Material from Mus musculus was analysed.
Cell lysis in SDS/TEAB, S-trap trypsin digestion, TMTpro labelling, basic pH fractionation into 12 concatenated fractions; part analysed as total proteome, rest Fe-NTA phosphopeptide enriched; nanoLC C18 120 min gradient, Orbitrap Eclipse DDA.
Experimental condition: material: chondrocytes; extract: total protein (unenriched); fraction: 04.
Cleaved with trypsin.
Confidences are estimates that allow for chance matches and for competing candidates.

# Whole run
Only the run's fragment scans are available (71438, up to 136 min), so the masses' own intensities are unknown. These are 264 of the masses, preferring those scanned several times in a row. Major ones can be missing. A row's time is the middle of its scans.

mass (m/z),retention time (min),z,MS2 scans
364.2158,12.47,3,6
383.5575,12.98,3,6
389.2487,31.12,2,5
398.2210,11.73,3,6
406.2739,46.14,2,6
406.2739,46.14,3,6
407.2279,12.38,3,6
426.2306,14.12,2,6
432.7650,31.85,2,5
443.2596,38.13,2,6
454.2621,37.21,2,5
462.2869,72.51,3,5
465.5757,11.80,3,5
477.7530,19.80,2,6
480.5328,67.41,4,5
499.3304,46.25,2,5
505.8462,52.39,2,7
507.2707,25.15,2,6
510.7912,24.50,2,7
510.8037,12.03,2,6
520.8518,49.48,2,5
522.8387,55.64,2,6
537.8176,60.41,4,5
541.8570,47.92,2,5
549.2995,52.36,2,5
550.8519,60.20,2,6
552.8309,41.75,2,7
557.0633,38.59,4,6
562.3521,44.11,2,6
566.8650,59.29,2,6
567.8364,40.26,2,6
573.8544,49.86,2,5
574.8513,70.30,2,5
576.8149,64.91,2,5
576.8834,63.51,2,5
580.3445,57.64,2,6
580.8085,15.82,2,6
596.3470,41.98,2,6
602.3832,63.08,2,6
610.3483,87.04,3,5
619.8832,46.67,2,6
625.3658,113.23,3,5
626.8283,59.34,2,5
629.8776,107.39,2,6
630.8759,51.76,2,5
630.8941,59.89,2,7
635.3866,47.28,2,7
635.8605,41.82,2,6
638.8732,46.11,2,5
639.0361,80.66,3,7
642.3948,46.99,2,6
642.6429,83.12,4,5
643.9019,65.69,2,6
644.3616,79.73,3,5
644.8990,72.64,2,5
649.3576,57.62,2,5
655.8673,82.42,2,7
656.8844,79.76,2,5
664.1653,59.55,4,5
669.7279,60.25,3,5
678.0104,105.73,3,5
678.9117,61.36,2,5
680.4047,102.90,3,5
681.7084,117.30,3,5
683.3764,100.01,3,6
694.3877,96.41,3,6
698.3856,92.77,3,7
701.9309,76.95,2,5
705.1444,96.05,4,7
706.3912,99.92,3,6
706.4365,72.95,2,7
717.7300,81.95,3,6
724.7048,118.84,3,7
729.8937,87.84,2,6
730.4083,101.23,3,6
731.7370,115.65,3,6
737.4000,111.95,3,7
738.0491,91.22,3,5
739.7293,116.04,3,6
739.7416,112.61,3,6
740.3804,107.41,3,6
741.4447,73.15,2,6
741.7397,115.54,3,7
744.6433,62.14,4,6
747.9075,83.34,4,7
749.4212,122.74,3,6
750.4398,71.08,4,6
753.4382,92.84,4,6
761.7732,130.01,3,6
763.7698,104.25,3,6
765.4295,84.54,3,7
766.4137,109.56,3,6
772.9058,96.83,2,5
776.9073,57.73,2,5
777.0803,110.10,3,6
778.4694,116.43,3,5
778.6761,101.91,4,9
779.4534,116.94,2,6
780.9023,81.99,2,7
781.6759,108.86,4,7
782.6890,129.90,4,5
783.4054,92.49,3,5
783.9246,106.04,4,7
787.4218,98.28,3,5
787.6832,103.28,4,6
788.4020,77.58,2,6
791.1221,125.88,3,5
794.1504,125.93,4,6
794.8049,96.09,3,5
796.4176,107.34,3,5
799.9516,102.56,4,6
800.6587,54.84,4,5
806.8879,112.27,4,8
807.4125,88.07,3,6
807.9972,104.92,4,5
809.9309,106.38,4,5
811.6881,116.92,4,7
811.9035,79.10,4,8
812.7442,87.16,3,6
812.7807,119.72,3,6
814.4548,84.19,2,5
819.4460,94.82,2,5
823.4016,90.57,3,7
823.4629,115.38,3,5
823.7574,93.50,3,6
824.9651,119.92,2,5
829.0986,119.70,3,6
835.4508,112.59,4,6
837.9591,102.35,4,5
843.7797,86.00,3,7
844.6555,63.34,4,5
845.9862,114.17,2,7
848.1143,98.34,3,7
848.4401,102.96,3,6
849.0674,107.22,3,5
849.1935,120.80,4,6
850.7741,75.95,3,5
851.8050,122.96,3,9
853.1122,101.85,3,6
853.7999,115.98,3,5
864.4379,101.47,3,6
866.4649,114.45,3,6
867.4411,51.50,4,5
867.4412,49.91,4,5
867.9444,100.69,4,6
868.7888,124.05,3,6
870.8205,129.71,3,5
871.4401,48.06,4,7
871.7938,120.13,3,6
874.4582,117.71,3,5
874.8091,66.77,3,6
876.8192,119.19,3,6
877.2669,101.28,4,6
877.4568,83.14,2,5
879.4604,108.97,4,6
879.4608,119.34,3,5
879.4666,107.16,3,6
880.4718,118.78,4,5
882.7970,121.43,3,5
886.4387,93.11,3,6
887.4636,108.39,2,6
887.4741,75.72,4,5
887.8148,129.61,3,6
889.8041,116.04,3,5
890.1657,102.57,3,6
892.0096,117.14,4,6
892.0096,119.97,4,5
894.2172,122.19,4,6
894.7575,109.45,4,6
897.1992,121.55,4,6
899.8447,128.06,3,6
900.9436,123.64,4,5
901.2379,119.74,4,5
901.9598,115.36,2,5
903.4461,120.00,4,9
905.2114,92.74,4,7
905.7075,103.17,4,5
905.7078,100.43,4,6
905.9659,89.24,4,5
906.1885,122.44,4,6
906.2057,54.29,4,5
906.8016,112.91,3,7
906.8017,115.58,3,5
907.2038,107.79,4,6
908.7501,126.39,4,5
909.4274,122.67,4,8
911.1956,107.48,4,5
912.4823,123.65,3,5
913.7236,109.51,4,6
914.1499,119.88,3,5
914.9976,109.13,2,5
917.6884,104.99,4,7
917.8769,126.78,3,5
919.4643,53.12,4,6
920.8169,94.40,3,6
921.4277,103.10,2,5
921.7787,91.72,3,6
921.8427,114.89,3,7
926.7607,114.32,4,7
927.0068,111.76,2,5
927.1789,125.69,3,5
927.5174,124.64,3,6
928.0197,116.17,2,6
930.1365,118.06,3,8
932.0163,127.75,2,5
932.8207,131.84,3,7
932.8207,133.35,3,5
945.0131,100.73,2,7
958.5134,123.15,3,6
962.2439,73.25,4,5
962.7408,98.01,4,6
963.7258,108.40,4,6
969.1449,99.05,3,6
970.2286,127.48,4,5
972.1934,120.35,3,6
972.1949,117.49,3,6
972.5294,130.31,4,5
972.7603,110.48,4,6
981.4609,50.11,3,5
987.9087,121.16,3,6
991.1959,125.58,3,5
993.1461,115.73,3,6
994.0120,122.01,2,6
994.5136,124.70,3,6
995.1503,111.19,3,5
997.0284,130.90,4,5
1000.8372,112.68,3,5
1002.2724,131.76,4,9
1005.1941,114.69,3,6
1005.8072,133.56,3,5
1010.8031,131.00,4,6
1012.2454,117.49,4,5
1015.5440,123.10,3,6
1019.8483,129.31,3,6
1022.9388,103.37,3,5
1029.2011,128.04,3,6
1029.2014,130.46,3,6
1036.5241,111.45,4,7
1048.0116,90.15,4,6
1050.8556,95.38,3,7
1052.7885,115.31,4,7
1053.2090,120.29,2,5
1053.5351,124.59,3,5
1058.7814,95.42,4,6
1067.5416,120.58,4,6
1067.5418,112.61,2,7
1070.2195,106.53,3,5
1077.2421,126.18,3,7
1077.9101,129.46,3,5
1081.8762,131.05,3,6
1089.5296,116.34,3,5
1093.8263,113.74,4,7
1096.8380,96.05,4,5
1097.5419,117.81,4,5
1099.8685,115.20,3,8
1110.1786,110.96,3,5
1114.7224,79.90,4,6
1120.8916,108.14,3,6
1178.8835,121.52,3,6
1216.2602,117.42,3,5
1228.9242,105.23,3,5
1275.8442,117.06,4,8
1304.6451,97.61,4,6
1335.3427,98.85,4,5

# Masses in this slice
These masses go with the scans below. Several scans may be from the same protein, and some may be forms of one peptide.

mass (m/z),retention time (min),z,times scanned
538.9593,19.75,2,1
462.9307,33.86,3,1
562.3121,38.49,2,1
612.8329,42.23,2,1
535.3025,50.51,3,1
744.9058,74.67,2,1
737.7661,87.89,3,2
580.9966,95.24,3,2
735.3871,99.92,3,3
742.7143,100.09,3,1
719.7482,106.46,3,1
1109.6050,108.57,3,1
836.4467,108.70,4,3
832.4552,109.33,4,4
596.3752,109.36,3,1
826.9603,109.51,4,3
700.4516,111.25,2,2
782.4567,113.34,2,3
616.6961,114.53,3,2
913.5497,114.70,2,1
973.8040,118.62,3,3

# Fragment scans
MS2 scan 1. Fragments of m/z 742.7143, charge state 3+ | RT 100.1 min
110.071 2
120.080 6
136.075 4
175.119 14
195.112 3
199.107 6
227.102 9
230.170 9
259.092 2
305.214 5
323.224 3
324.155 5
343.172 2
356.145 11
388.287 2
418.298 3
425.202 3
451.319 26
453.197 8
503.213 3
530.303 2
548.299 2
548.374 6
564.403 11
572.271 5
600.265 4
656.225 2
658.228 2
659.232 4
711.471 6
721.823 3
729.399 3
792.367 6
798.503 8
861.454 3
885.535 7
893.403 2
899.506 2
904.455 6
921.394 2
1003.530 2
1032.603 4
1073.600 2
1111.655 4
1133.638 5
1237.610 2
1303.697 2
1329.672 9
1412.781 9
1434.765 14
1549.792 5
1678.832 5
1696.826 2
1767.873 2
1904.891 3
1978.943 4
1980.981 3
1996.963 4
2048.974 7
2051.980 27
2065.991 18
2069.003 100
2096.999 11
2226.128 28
Candidates, best first:
1. (tmtpro)-NEEDATELVGLAQAVNAR with a sodium ion in place of a proton (+21.982 Da); the site is not settled, probable, 90%
Source protein: Ubiquitin-like modifier-activating enzyme 1 (Uba1, Q02053)
Ion assignments:
175.119 → y1
530.303 → y5
729.399 → y7
899.506 → y9
1111.655 → y11
1434.765 → y14
1549.792 → y15
1678.832 → y16
548.299 → b2
792.367 → b4
1696.826 → b13
1767.873 → b14
1980.981 → b16
343.172 → y3-NH3
2226.128 → parent
305.214 → intact tag

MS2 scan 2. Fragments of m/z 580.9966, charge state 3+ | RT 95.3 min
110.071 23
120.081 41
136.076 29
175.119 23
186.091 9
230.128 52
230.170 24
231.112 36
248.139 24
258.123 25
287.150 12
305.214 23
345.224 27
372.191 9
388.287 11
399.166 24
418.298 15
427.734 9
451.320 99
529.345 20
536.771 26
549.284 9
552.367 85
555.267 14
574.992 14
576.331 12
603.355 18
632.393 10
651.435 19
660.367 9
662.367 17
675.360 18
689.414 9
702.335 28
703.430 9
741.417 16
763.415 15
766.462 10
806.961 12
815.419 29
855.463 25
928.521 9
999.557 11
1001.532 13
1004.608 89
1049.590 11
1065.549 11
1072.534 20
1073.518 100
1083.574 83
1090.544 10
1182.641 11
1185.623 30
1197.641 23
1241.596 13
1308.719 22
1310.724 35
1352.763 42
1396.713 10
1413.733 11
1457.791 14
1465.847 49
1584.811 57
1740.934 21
Candidates, best first:
1. QFLFRPWDVTK(tmtpro), secure, 99%
Source protein: Ubiquitin-like modifier-activating enzyme 1 (Uba1, Q02053)
Ion assignments:
451.320 → y1
552.367 → y2
651.435 → y3
766.462 → y4
1049.590 → y6
603.355 → y7++
1352.763 → y8
1465.847 → y9
806.961 → y10++
1090.544 → b8
258.123 → b2-H2O
372.191 → b3-NH3
675.360 → b5-NH3
1072.534 → b8-H2O
1073.518 → b8-NH3
536.771 → b8-H2O++
248.139 → a2
574.992 → parent-H2O+++
399.166 → internal PWD
555.267 → internal RPWD
120.081 → imm F
305.214 → intact tag

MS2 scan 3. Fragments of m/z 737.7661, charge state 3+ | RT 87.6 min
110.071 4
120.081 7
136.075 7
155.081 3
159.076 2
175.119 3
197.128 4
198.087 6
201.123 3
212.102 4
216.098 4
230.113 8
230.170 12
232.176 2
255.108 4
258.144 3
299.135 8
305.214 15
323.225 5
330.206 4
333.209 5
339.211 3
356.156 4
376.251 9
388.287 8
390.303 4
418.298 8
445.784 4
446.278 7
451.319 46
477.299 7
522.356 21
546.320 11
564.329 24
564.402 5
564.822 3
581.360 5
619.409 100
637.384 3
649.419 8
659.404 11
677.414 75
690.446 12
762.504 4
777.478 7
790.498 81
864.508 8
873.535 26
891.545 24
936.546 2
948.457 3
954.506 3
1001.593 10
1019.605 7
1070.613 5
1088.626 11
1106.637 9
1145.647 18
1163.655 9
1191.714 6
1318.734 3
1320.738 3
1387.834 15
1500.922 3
Candidates, best first:
1. (tmtpro)-ATSLLTQSGLASSAPAK(tmtpro), secure, 99%
Source protein: Ribosomal L1 domain-containing protein 1 (Rsl1d1, Q8BVY0)
Ion assignments:
451.319 → y1
522.356 → y2
619.409 → y3
690.446 → y4
777.478 → y5
864.508 → y6
1320.738 → y11
376.251 → b1
477.299 → b2
564.329 → b3
677.414 → b4
790.498 → b5
891.545 → b6
1019.605 → b7
1106.637 → b8
1163.655 → b9
546.320 → b3-H2O
659.404 → b4-H2O
873.535 → b6-H2O
1001.593 → b7-H2O
1088.626 → b8-H2O
1145.647 → b9-H2O
649.419 → a4
762.504 → a5
159.076 → internal AS
198.087 → internal QS-H2O
201.123 → internal SL
212.102 → internal TQ-H2O
216.098 → internal QS
230.113 → internal TQ
258.144 → internal SGL
305.214 → intact tag

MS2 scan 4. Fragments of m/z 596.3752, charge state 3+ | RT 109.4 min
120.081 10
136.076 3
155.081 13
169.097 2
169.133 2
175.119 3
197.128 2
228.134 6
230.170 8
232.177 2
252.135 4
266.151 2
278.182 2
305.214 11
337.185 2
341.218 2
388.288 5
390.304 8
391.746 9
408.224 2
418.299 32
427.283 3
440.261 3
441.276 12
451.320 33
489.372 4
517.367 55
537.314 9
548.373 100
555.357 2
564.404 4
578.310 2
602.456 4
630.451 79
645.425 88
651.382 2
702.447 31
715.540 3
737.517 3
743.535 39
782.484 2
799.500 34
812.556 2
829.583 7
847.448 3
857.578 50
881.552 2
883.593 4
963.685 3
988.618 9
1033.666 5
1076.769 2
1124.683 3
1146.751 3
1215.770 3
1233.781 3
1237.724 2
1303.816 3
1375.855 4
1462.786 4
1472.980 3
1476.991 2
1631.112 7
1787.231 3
Candidates, best first:
1. (tmtpro)-LVLLNMPGPPK(tmtpro), secure, 99%
Source protein: Solute carrier family 12 member 4 (Slc12a4, Q9JIS8) (or a close relative)
Ion assignments:
451.320 → y1
548.373 → y2
645.425 → y3
702.447 → y4
799.500 → y5
418.299 → b1
517.367 → b2
630.451 → b3
743.535 → b4
857.578 → b5
988.618 → b6
1124.683 → b8-H2O
390.304 → a1
489.372 → a2
602.456 → a3
715.540 → a4
829.583 → a5
155.081 → internal PG
228.134 → internal LN
252.135 → internal PGP
341.218 → internal LLN
305.214 → intact tag

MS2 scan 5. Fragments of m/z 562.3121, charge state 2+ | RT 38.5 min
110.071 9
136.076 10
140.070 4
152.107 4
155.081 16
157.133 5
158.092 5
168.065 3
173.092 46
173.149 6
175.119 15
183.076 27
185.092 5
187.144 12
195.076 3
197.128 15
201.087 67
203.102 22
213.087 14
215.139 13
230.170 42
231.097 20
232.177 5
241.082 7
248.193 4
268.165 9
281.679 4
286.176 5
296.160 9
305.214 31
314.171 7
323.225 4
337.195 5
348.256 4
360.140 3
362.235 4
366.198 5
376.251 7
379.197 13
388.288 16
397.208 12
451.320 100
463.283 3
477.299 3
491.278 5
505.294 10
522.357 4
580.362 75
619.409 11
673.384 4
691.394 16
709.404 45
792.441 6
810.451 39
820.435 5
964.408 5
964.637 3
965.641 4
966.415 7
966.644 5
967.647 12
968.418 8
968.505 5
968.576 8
Candidates, best first:
1. EALTEEK(tmtpro), secure, 98%
Source protein: Ubiquitin-like modifier-activating enzyme 1 (Uba1, Q02053)
Ion assignments:
451.320 → y1
580.362 → y2
709.404 → y3
810.451 → y4
201.087 → b2
314.171 → b3
691.394 → y3-H2O
792.441 → y4-H2O
183.076 → b2-H2O
296.160 → b3-H2O
397.208 → b4-H2O
173.092 → a2
286.176 → a3
187.144 → internal LT-CO
197.128 → internal LT-H2O
203.102 → internal TE-CO
213.087 → internal TE-H2O
215.139 → internal LT
231.097 → internal TE
360.140 → internal TEE
305.214 → intact tag

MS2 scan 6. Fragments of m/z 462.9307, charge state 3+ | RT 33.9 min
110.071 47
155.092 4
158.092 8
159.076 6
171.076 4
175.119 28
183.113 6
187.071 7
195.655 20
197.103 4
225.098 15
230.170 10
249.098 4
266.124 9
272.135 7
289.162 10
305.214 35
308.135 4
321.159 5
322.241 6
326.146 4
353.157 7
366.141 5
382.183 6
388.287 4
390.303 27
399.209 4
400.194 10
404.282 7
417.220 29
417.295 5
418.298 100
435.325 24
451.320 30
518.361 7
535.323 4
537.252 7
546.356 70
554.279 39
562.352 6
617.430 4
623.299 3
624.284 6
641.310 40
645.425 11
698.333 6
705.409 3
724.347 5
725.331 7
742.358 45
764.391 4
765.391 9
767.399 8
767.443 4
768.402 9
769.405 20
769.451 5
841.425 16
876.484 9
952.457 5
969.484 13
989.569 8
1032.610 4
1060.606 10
Candidates, best first:
1. (tmtpro)-IQVTSHQNR, secure, 99%
Source protein: Ubiquitin-like modifier-activating enzyme 1 (Uba1, Q02053)
Ion assignments:
175.119 → y1
289.162 → y2
417.220 → y3
554.279 → y4
641.310 → y5
321.159 → y5++
742.358 → y6
841.425 → y7
969.484 → y8
418.298 → b1
546.356 → b2
645.425 → b3
158.092 → y1-NH3
272.135 → y2-NH3
399.209 → y3-H2O
400.194 → y3-NH3
537.252 → y4-NH3
623.299 → y5-H2O
624.284 → y5-NH3
724.347 → y6-H2O
725.331 → y6-NH3
952.457 → y8-NH3
390.303 → a1
518.361 → a2
617.430 → a3
197.103 → internal SH-CO
225.098 → internal SH
266.124 → internal HQ
308.135 → internal TSH-H2O
326.146 → internal TSH
353.157 → internal SHQ
110.071 → imm H
305.214 → intact tag

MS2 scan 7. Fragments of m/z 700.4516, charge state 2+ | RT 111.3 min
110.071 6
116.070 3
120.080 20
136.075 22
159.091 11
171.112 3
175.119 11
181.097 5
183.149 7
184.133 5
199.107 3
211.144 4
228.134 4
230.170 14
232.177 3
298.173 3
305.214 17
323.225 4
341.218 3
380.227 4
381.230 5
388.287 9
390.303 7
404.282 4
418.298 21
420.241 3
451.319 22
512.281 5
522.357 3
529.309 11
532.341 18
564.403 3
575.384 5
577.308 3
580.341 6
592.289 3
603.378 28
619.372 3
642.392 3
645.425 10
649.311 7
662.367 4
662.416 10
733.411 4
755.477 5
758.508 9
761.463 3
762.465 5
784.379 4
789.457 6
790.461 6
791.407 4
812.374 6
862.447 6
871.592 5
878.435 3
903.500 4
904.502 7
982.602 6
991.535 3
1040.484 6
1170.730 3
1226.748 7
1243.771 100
Candidates, best first:
1. (tmtpro)-INILIPLSGR, secure, 99%
Source protein: Chondroitin sulfate synthase 1 (Chsy1, Q6ZQ11)
Ion assignments:
175.119 → y1
529.309 → y5
642.392 → y6
755.477 → y7
982.602 → y9
418.298 → b1
532.341 → b2
645.425 → b3
758.508 → b4
871.592 → b5
512.281 → y5-NH3
390.303 → a1
341.218 → internal NIL
305.214 → intact tag

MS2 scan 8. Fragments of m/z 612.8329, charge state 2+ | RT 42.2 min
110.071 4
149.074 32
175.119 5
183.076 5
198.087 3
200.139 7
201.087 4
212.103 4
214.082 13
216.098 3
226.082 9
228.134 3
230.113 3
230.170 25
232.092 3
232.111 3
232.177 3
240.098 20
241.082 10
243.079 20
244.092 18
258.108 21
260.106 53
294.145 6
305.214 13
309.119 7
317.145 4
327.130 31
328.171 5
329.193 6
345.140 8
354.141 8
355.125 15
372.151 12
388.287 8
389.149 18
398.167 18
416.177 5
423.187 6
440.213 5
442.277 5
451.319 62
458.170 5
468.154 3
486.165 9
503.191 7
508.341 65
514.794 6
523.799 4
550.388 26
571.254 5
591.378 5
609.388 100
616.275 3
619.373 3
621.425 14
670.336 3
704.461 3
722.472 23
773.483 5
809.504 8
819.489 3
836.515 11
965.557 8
Candidates, best first:
1. MQENITGK(tmtpro), secure, 99%
Source protein: Ribosomal L1 domain-containing protein 1 (Rsl1d1, Q8BVY0)
Ion assignments:
451.319 → y1
508.341 → y2
609.388 → y3
722.472 → y4
836.515 → y5
965.557 → y6
260.106 → b2
389.149 → b3
503.191 → b4
616.275 → b5
591.378 → y3-H2O
704.461 → y4-H2O
819.489 → y5-NH3
243.079 → b2-NH3
486.165 → b4-NH3
232.111 → a2
200.139 → internal NI-CO
216.098 → internal EN-CO
226.082 → internal EN-H2O
228.134 → internal NI
230.113 → internal QE-CO
240.098 → internal QE-H2O
244.092 → internal EN
258.108 → internal QE
354.141 → internal QEN-H2O
372.151 → internal QEN
305.214 → intact tag

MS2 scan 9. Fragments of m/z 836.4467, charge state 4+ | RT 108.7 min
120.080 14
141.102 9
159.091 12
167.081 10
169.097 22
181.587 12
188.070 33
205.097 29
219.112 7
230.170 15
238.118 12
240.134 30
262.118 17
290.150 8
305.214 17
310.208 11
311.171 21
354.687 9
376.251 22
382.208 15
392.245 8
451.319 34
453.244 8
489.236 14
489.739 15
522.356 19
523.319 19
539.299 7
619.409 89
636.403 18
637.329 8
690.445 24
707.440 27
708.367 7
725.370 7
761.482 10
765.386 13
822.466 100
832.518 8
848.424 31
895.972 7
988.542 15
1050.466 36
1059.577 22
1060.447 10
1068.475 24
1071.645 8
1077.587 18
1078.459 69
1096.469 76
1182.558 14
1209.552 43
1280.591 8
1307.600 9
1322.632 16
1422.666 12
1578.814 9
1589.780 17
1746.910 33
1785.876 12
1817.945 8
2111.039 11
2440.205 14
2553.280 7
Candidates, best first: unassigned

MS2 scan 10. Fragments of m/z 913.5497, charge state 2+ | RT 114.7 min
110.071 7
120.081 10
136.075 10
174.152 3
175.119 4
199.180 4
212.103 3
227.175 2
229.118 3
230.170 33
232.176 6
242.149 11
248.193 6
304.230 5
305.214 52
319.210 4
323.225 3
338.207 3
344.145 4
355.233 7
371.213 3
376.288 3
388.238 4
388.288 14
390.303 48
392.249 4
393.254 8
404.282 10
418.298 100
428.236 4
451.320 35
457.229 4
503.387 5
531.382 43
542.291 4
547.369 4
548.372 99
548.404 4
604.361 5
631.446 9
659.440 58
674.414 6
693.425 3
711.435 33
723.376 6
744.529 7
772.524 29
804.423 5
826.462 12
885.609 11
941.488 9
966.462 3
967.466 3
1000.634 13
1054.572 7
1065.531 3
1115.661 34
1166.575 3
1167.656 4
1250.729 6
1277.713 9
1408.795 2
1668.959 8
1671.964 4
Candidates, best first:
1. (tmtpro)-IIQLLDDYPK(tmtpro), secure, 99%
Source protein: Large ribosomal subunit protein uL10 (Rplp0, P14869)
Ion assignments:
451.320 → y1
548.372 → y2
711.435 → y3
826.462 → y4
941.488 → y5
1054.572 → y6
1167.656 → y7
1408.795 → y9
418.298 → b1
531.382 → b2
659.440 → b3
772.524 → b4
885.609 → b5
1000.634 → b6
1115.661 → b7
693.425 → y3-H2O
1277.713 → y8-H2O
390.303 → a1
503.387 → a2
631.446 → a3
744.529 → a4
199.180 → internal LL-CO
227.175 → internal LL
229.118 → internal LD
242.149 → internal IQ
344.145 → internal LDD
355.233 → internal IQL
457.229 → internal LLDD
136.075 → imm Y
305.214 → intact tag

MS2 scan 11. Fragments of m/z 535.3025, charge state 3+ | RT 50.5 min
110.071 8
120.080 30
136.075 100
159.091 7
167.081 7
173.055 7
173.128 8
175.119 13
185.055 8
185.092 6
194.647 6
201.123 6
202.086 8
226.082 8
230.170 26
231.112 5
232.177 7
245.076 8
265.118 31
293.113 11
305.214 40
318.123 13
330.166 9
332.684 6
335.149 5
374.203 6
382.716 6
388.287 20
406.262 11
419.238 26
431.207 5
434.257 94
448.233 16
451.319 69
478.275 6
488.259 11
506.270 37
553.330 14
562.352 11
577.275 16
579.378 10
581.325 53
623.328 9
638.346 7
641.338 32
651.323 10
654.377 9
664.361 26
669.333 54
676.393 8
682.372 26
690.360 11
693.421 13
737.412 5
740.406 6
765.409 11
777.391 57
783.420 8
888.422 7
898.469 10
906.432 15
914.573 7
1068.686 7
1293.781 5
Candidates, best first:
1. (tmtpro)-EFTTQNQK(tmtpro), secure, 99%
Source protein: LIM domain and actin-binding protein 1 (Lima1, Q9ERG0)
Ion assignments:
451.319 → y1
579.378 → y2
693.421 → y3
434.257 → b1
581.325 → b2
682.372 → b3
783.420 → b4
562.352 → y2-NH3
676.393 → y3-NH3
664.361 → b3-H2O
765.409 → b4-H2O
406.262 → a1
553.330 → a2
654.377 → a3
120.080 → imm F
305.214 → intact tag

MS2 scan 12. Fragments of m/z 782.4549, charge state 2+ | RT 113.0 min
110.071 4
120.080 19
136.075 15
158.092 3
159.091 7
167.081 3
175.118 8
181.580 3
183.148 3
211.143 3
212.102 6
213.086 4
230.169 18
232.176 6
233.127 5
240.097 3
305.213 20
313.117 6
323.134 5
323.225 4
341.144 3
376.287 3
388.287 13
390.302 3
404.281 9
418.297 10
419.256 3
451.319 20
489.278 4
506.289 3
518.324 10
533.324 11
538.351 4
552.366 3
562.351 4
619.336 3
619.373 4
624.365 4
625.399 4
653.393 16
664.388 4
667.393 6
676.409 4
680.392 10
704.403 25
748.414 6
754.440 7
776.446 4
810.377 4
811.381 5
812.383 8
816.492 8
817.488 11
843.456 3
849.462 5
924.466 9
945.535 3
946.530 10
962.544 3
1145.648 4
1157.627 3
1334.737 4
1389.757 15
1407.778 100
Candidates, best first:
1. (tmtpro)-NSLETLLGSIGR, probable, 90%
Source protein: COMM domain-containing protein 3 (Commd3, Q63829)
Ion assignments:
175.118 → y1
489.278 → y5
816.492 → y8
945.535 → y9
1145.648 → y11
419.256 → b1
506.289 → b2
619.373 → b3
748.414 → b4
849.462 → b5
962.544 → b6
158.092 → y1-NH3
305.213 → intact tag

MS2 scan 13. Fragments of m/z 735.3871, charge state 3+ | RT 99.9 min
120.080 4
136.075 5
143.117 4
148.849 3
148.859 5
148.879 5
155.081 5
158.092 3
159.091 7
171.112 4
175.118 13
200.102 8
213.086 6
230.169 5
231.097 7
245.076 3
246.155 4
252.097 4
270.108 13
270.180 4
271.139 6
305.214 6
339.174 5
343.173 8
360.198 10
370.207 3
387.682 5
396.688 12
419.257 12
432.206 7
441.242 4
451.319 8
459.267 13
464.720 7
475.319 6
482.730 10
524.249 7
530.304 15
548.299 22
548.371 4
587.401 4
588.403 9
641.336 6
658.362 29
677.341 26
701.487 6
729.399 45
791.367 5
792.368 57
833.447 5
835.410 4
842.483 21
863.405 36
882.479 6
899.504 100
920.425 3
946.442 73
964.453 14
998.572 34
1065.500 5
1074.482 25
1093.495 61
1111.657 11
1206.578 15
Compared with scan 1, this peptide measures about 21.98 Da lighter. Shared peaks include scan 1's b2, b4, y1, y5, y7, y9 and y11.
Candidates, best first:
1. (tmtpro)-NEEDATELVGLAQAVNAR, secure, 99%
Source protein: Ubiquitin-like modifier-activating enzyme 1 (Uba1, Q02053)
Ion assignments:
175.118 → y1
246.155 → y2
360.198 → y3
459.267 → y4
530.304 → y5
658.362 → y6
729.399 → y7
842.483 → y8
899.504 → y9
998.572 → y10
1111.657 → y11
419.257 → b1
548.299 → b2
677.341 → b3
792.368 → b4
863.405 → b5
964.453 → b6
1093.495 → b7
1206.578 → b8
158.092 → y1-NH3
343.173 → y3-NH3
641.336 → y6-NH3
882.479 → y9-NH3
946.442 → b6-H2O
835.410 → a5
1065.500 → a7
143.117 → internal GL-CO
171.112 → internal GL
200.102 → internal AQ
213.086 → internal TE-H2O
231.097 → internal TE
245.076 → internal ED
270.180 → internal LVG
271.139 → internal AQA
370.207 → internal GLAQ
305.214 → intact tag

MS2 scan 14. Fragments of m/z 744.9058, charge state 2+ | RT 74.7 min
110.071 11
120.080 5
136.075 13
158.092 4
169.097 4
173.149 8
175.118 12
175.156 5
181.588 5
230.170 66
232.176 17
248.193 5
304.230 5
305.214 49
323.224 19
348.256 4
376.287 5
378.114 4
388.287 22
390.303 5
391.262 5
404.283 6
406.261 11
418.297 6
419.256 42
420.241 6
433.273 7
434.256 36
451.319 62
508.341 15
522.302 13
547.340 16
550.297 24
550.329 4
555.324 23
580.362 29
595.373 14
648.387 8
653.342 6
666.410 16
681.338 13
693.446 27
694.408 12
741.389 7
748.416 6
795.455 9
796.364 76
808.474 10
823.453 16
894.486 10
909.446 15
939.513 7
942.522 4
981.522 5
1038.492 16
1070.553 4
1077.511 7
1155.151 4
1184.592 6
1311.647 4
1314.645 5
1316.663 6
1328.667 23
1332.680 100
Candidates, best first:
1. (tmtpro)-NMMDIEK(tmtpro), secure, 99%
Source protein: Solute carrier family 12 member 4 (Slc12a4, Q9JIS8)
Ion assignments:
451.319 → y1
580.362 → y2
693.446 → y3
808.474 → y4
939.513 → y5
1070.553 → y6
419.256 → b1
550.297 → b2
681.338 → b3
796.364 → b4
909.446 → b5
1038.492 → b6
391.262 → a1
522.302 → a2
653.342 → a3
378.114 → internal MMD
305.214 → intact tag

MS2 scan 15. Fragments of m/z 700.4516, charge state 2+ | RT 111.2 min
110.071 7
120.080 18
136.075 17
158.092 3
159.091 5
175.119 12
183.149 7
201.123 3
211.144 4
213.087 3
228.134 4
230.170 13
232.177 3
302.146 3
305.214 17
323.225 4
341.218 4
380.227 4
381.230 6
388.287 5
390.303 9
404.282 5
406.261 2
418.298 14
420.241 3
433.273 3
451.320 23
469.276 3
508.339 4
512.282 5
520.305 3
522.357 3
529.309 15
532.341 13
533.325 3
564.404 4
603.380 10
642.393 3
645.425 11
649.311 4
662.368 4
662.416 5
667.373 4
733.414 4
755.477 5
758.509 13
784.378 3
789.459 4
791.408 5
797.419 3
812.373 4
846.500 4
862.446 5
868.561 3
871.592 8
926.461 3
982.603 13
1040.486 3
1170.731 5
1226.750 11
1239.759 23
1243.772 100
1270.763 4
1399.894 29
The same precursor as scan 7 and at about the same time. Shared peaks include scan 7's b3, b4, b5, y1, y5, y6, y7 and y9.
Candidates, best first:
1. (tmtpro)-INILIPLSGR, secure, 99%
Source protein: Chondroitin sulfate synthase 1 (Chsy1, Q6ZQ11)
Ion assignments:
175.119 → y1
529.309 → y5
642.393 → y6
755.477 → y7
868.561 → y8
982.603 → y9
418.298 → b1
532.341 → b2
645.425 → b3
758.509 → b4
871.592 → b5
158.092 → y1-NH3
302.146 → y3-NH3
512.282 → y5-NH3
390.303 → a1
1399.894 → parent
341.218 → internal NIL
305.214 → intact tag

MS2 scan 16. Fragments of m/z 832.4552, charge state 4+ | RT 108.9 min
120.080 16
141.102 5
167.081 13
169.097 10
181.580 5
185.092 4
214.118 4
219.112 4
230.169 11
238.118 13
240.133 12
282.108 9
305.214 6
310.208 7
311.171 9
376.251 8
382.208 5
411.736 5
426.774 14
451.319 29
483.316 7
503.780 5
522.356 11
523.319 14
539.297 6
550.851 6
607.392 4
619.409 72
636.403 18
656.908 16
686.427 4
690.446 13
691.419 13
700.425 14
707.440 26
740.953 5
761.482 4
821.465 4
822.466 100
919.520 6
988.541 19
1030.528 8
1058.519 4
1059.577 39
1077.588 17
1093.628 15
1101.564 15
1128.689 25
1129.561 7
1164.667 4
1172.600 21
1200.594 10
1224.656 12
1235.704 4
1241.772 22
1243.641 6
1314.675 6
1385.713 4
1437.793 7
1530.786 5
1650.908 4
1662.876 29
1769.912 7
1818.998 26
Candidates, best first: none found

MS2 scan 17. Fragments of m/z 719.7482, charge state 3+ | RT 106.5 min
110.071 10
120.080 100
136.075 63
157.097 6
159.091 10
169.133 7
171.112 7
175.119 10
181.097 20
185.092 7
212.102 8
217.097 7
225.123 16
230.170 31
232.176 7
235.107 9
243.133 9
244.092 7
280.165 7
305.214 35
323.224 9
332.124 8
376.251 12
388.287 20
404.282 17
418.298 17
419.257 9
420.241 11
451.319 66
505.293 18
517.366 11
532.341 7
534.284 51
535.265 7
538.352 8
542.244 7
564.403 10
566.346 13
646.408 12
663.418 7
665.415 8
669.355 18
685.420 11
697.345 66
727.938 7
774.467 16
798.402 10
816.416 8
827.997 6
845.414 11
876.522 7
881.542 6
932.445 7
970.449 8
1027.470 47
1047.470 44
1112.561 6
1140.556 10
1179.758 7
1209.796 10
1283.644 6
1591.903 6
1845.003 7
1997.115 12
Candidates, best first:
1. (ac)-SLYPSLEDLK(tmtpro)VDK(tmtpro), probable, 95%
Source protein: Syntenin-1 (Sdcbp, O08992)
Ion assignments:
451.319 → y1
566.346 → y2
665.415 → y3
663.418 → y6++
727.938 → y7++
827.997 → y9++
876.522 → y10++
243.133 → b2
1591.903 → b11
225.123 → b2-H2O
542.244 → internal PSLED
136.075 → imm Y
305.214 → intact tag

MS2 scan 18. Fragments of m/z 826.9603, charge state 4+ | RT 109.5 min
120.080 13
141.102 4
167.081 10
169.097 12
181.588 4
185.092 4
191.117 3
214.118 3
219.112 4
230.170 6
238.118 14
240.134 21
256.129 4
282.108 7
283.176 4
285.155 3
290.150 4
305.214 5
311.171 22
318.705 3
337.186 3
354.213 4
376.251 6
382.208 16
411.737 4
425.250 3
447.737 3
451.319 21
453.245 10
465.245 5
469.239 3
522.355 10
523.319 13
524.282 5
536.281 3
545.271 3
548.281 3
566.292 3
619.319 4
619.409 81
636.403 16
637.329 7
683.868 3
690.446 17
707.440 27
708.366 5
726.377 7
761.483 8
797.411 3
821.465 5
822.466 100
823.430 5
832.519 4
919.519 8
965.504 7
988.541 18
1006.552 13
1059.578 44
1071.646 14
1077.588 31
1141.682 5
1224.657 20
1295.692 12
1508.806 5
Candidates, best first:
1. (tmtpro)-AFLADPSAFAAAAPAAAATTAAPAAAAAPAK(tmtpro), secure, 99%
Source protein: Large ribosomal subunit protein uL10 (Rplp0, P14869)
Ion assignments:
451.319 → y1
522.355 → y2
619.409 → y3
690.446 → y4
761.483 → y5
832.519 → y6
1071.646 → y9
376.251 → b1
523.319 → b2
636.403 → b3
707.440 → b4
822.466 → b5
919.519 → b6
1006.552 → b7
1077.588 → b8
1224.657 → b9
1295.692 → b10
1508.806 → b13
988.541 → b7-H2O
1059.578 → b8-H2O
141.102 → internal AP-CO
167.081 → internal PS-H2O
169.097 → internal AP
185.092 → internal PS
191.117 → internal AF-CO
214.118 → internal AAA
219.112 → internal AF
238.118 → internal PSA-H2O
240.134 → internal AAP
256.129 → internal PSA
285.155 → internal AAAA
290.150 → internal AFA
311.171 → internal AAAP
382.208 → internal PAAAA
453.245 → internal PAAAAA
545.271 → internal PSAFAA
120.080 → imm F
305.214 → intact tag

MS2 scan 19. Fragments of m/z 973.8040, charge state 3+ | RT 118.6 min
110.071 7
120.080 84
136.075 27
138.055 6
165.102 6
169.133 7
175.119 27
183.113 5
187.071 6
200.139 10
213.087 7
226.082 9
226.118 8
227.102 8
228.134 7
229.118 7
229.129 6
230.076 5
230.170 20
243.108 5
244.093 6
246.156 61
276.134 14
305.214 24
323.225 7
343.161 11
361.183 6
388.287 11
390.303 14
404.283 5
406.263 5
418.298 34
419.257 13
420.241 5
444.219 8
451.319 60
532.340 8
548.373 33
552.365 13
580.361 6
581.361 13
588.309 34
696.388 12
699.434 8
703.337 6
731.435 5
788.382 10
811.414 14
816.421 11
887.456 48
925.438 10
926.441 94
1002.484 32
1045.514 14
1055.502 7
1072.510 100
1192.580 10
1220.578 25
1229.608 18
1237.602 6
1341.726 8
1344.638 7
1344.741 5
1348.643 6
Candidates, best first:
1. (tmtpro)-IYDDDFFQNLDGVAN(deam)ALDNIDAR, secure, 99%
Source protein: Ubiquitin-like modifier-activating enzyme 1 (Uba1, Q02053)
Ion assignments:
175.119 → y1
246.156 → y2
361.183 → y3
588.309 → y5
703.337 → y6
816.421 → y7
887.456 → y8
1002.484 → y9
1229.608 → y12
1344.638 → y13
418.298 → b1
581.361 → b2
696.388 → b3
811.414 → b4
926.441 → b5
1220.578 → b7
1348.643 → b8
229.129 → y2-NH3
1055.502 → b6-H2O
390.303 → a1
1192.580 → a7
187.071 → internal AN(deam)
200.139 → internal NL-CO
228.134 → internal NL
229.118 → internal LD
230.076 → internal DN
243.108 → internal QN
276.134 → internal FQ
343.161 → internal NLD
120.080 → imm F
136.075 → imm Y
305.214 → intact tag

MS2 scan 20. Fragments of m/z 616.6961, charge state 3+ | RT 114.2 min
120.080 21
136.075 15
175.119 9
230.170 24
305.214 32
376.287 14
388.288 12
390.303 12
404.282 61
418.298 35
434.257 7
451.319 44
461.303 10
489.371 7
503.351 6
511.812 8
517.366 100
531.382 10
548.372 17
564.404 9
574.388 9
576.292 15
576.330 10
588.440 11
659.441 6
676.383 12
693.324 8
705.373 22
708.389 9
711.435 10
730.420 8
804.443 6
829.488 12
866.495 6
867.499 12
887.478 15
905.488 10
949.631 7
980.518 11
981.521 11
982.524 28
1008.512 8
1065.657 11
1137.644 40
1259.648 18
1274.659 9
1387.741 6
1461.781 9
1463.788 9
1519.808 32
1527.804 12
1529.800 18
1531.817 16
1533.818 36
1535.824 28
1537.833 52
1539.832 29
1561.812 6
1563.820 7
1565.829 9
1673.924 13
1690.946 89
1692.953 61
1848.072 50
Candidates, best first:
1. (tmtpro)-IIQLLDDYPK(tmtpro) with a sodium ion in place of a proton (+21.982 Da); the site is not settled, uncertain, 40%
Source protein: Large ribosomal subunit protein uL10 (Rplp0, P14869), if the peptide is right
Ion assignments:
451.319 → y1
548.372 → y2
711.435 → y3
418.298 → b1
531.382 → b2
659.441 → b3
1137.644 → b7
390.303 → a1
1848.072 → parent
136.075 → imm Y
305.214 → intact tag

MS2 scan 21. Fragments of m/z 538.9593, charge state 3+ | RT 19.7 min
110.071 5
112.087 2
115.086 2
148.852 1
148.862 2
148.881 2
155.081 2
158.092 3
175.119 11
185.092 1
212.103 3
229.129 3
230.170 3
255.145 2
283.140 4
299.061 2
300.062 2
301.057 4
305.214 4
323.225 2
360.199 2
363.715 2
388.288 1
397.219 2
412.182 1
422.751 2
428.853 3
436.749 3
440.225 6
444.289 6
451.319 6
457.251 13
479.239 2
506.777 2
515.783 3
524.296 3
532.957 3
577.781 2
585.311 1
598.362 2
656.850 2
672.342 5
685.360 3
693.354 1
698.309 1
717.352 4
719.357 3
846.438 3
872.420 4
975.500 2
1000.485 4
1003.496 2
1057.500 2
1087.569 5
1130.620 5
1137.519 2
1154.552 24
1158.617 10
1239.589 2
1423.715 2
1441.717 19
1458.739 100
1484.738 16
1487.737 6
Candidates, best first:
1. (tmtpro)-RPGQEASQPGGAR, secure, 99%
Source protein: Chondroitin sulfate synthase 1 (Chsy1, Q6ZQ11)
Ion assignments:
175.119 → y1
360.199 → y4
457.251 → y5
229.129 → y5++
585.311 → y6
672.342 → y7
872.420 → y9
1000.485 → y10
1057.500 → y11
1154.552 → y12
577.781 → y12++
436.749 → b5++
515.783 → b7++
1158.617 → b8
656.850 → b10++
685.360 → b11++
158.092 → y1-NH3
440.225 → y5-NH3
1137.519 → y12-NH3
598.362 → b3-NH3
363.715 → b4-NH3++
506.777 → b7-H2O++
1423.715 → b12-NH3
1130.620 → a8
532.957 → parent-H2O+++
212.103 → internal PGG
283.140 → internal PGQ
412.182 → internal PGQE
112.087 → imm R-NH3
305.214 → intact tag

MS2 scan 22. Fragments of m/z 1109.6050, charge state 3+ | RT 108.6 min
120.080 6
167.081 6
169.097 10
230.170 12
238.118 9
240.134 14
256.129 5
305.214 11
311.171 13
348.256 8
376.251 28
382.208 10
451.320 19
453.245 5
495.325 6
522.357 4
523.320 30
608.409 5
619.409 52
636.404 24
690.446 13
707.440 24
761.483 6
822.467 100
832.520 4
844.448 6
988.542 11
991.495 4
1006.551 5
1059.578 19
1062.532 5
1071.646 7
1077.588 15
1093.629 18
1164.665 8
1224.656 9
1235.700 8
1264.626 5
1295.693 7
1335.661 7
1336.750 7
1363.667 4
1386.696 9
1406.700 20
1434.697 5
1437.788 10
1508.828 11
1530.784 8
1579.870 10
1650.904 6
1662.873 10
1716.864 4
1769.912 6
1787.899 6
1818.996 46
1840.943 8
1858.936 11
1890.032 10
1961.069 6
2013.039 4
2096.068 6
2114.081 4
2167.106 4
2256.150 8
Candidates, best first: unassigned

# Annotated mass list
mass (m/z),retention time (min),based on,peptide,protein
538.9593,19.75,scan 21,(tmtpro)-RPGQEASQPGGAR,Chsy1
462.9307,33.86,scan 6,(tmtpro)-IQVTSHQNR,Uba1
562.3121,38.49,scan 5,EALTEEK(tmtpro),Uba1
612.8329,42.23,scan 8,MQENITGK(tmtpro),Rsl1d1
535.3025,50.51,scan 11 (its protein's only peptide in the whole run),(tmtpro)-EFTTQNQK(tmtpro),Lima1 (rests on one peptide)
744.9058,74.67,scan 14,(tmtpro)-NMMDIEK(tmtpro),Slc12a4
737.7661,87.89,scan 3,(tmtpro)-ATSLLTQSGLASSAPAK(tmtpro),Rsl1d1
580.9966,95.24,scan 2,QFLFRPWDVTK(tmtpro),Uba1
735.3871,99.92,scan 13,(tmtpro)-NEEDATELVGLAQAVNAR,Uba1
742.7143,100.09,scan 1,"(tmtpro)-NEEDATELVGLAQAVNAR and a sodium ion in place of a proton (+21.982 Da), position not fixed by the fragments",Uba1
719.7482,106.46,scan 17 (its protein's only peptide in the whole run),(ac)-SLYPSLEDLK(tmtpro)VDK(tmtpro),Sdcbp (rests on one peptide)
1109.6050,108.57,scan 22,no label,-
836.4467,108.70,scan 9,no label,-
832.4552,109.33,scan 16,no label,-
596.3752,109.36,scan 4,(tmtpro)-LVLLNMPGPPK(tmtpro),Slc12a4 (or a close relative)
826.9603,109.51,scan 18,(tmtpro)-AFLADPSAFAAAAPAAAATTAAPAAAAAPAK(tmtpro),Rplp0
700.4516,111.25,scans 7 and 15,(tmtpro)-INILIPLSGR,Chsy1
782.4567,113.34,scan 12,(tmtpro)-NSLETLLGSIGR,Commd3
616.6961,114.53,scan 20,"(tmtpro)-IIQLLDDYPK(tmtpro), carrying a sodium ion in place of a proton (+21.982 Da) at an undetermined site (only a guess)","Rplp0, if the peptide is right"
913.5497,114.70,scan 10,(tmtpro)-IIQLLDDYPK(tmtpro),Rplp0
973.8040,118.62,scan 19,(tmtpro)-IYDDDFFQNLDGVAN(deam)ALDNIDAR,Uba1

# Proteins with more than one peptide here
- Scans 1, 2, 5, 6, 13 and 19: 5 peptides of Ubiquitin-like modifier-activating enzyme 1 (Uba1, Q02053). These scans cover residues 351-368, 437-443, 516-526, 543-551 and 559-581 of its 1058 residues.
- Scans 3 and 8: 2 peptides of Ribosomal L1 domain-containing protein 1 (Rsl1d1, Q8BVY0). These scans cover residues 309-325 and 368-375 of its 452 residues.
- Scans 4 and 14: 2 peptides of Solute carrier family 12 member 4 (Slc12a4, Q9JIS8). These scans cover residues 751-757 and 1038-1048 of its 1085 residues. 1 of the peptides could also come from a close relative.
- Scans 7, 15 and 21: 2 peptides of Chondroitin sulfate synthase 1 (Chsy1, Q6ZQ11). These scans cover residues 49-61 and 533-542 of its 800 residues.
- Scans 10 and 18: 2 peptides of Large ribosomal subunit protein uL10 (Rplp0, P14869). These scans cover residues 17-26 and 267-297 of its 317 residues. Scan 20 may belong here too.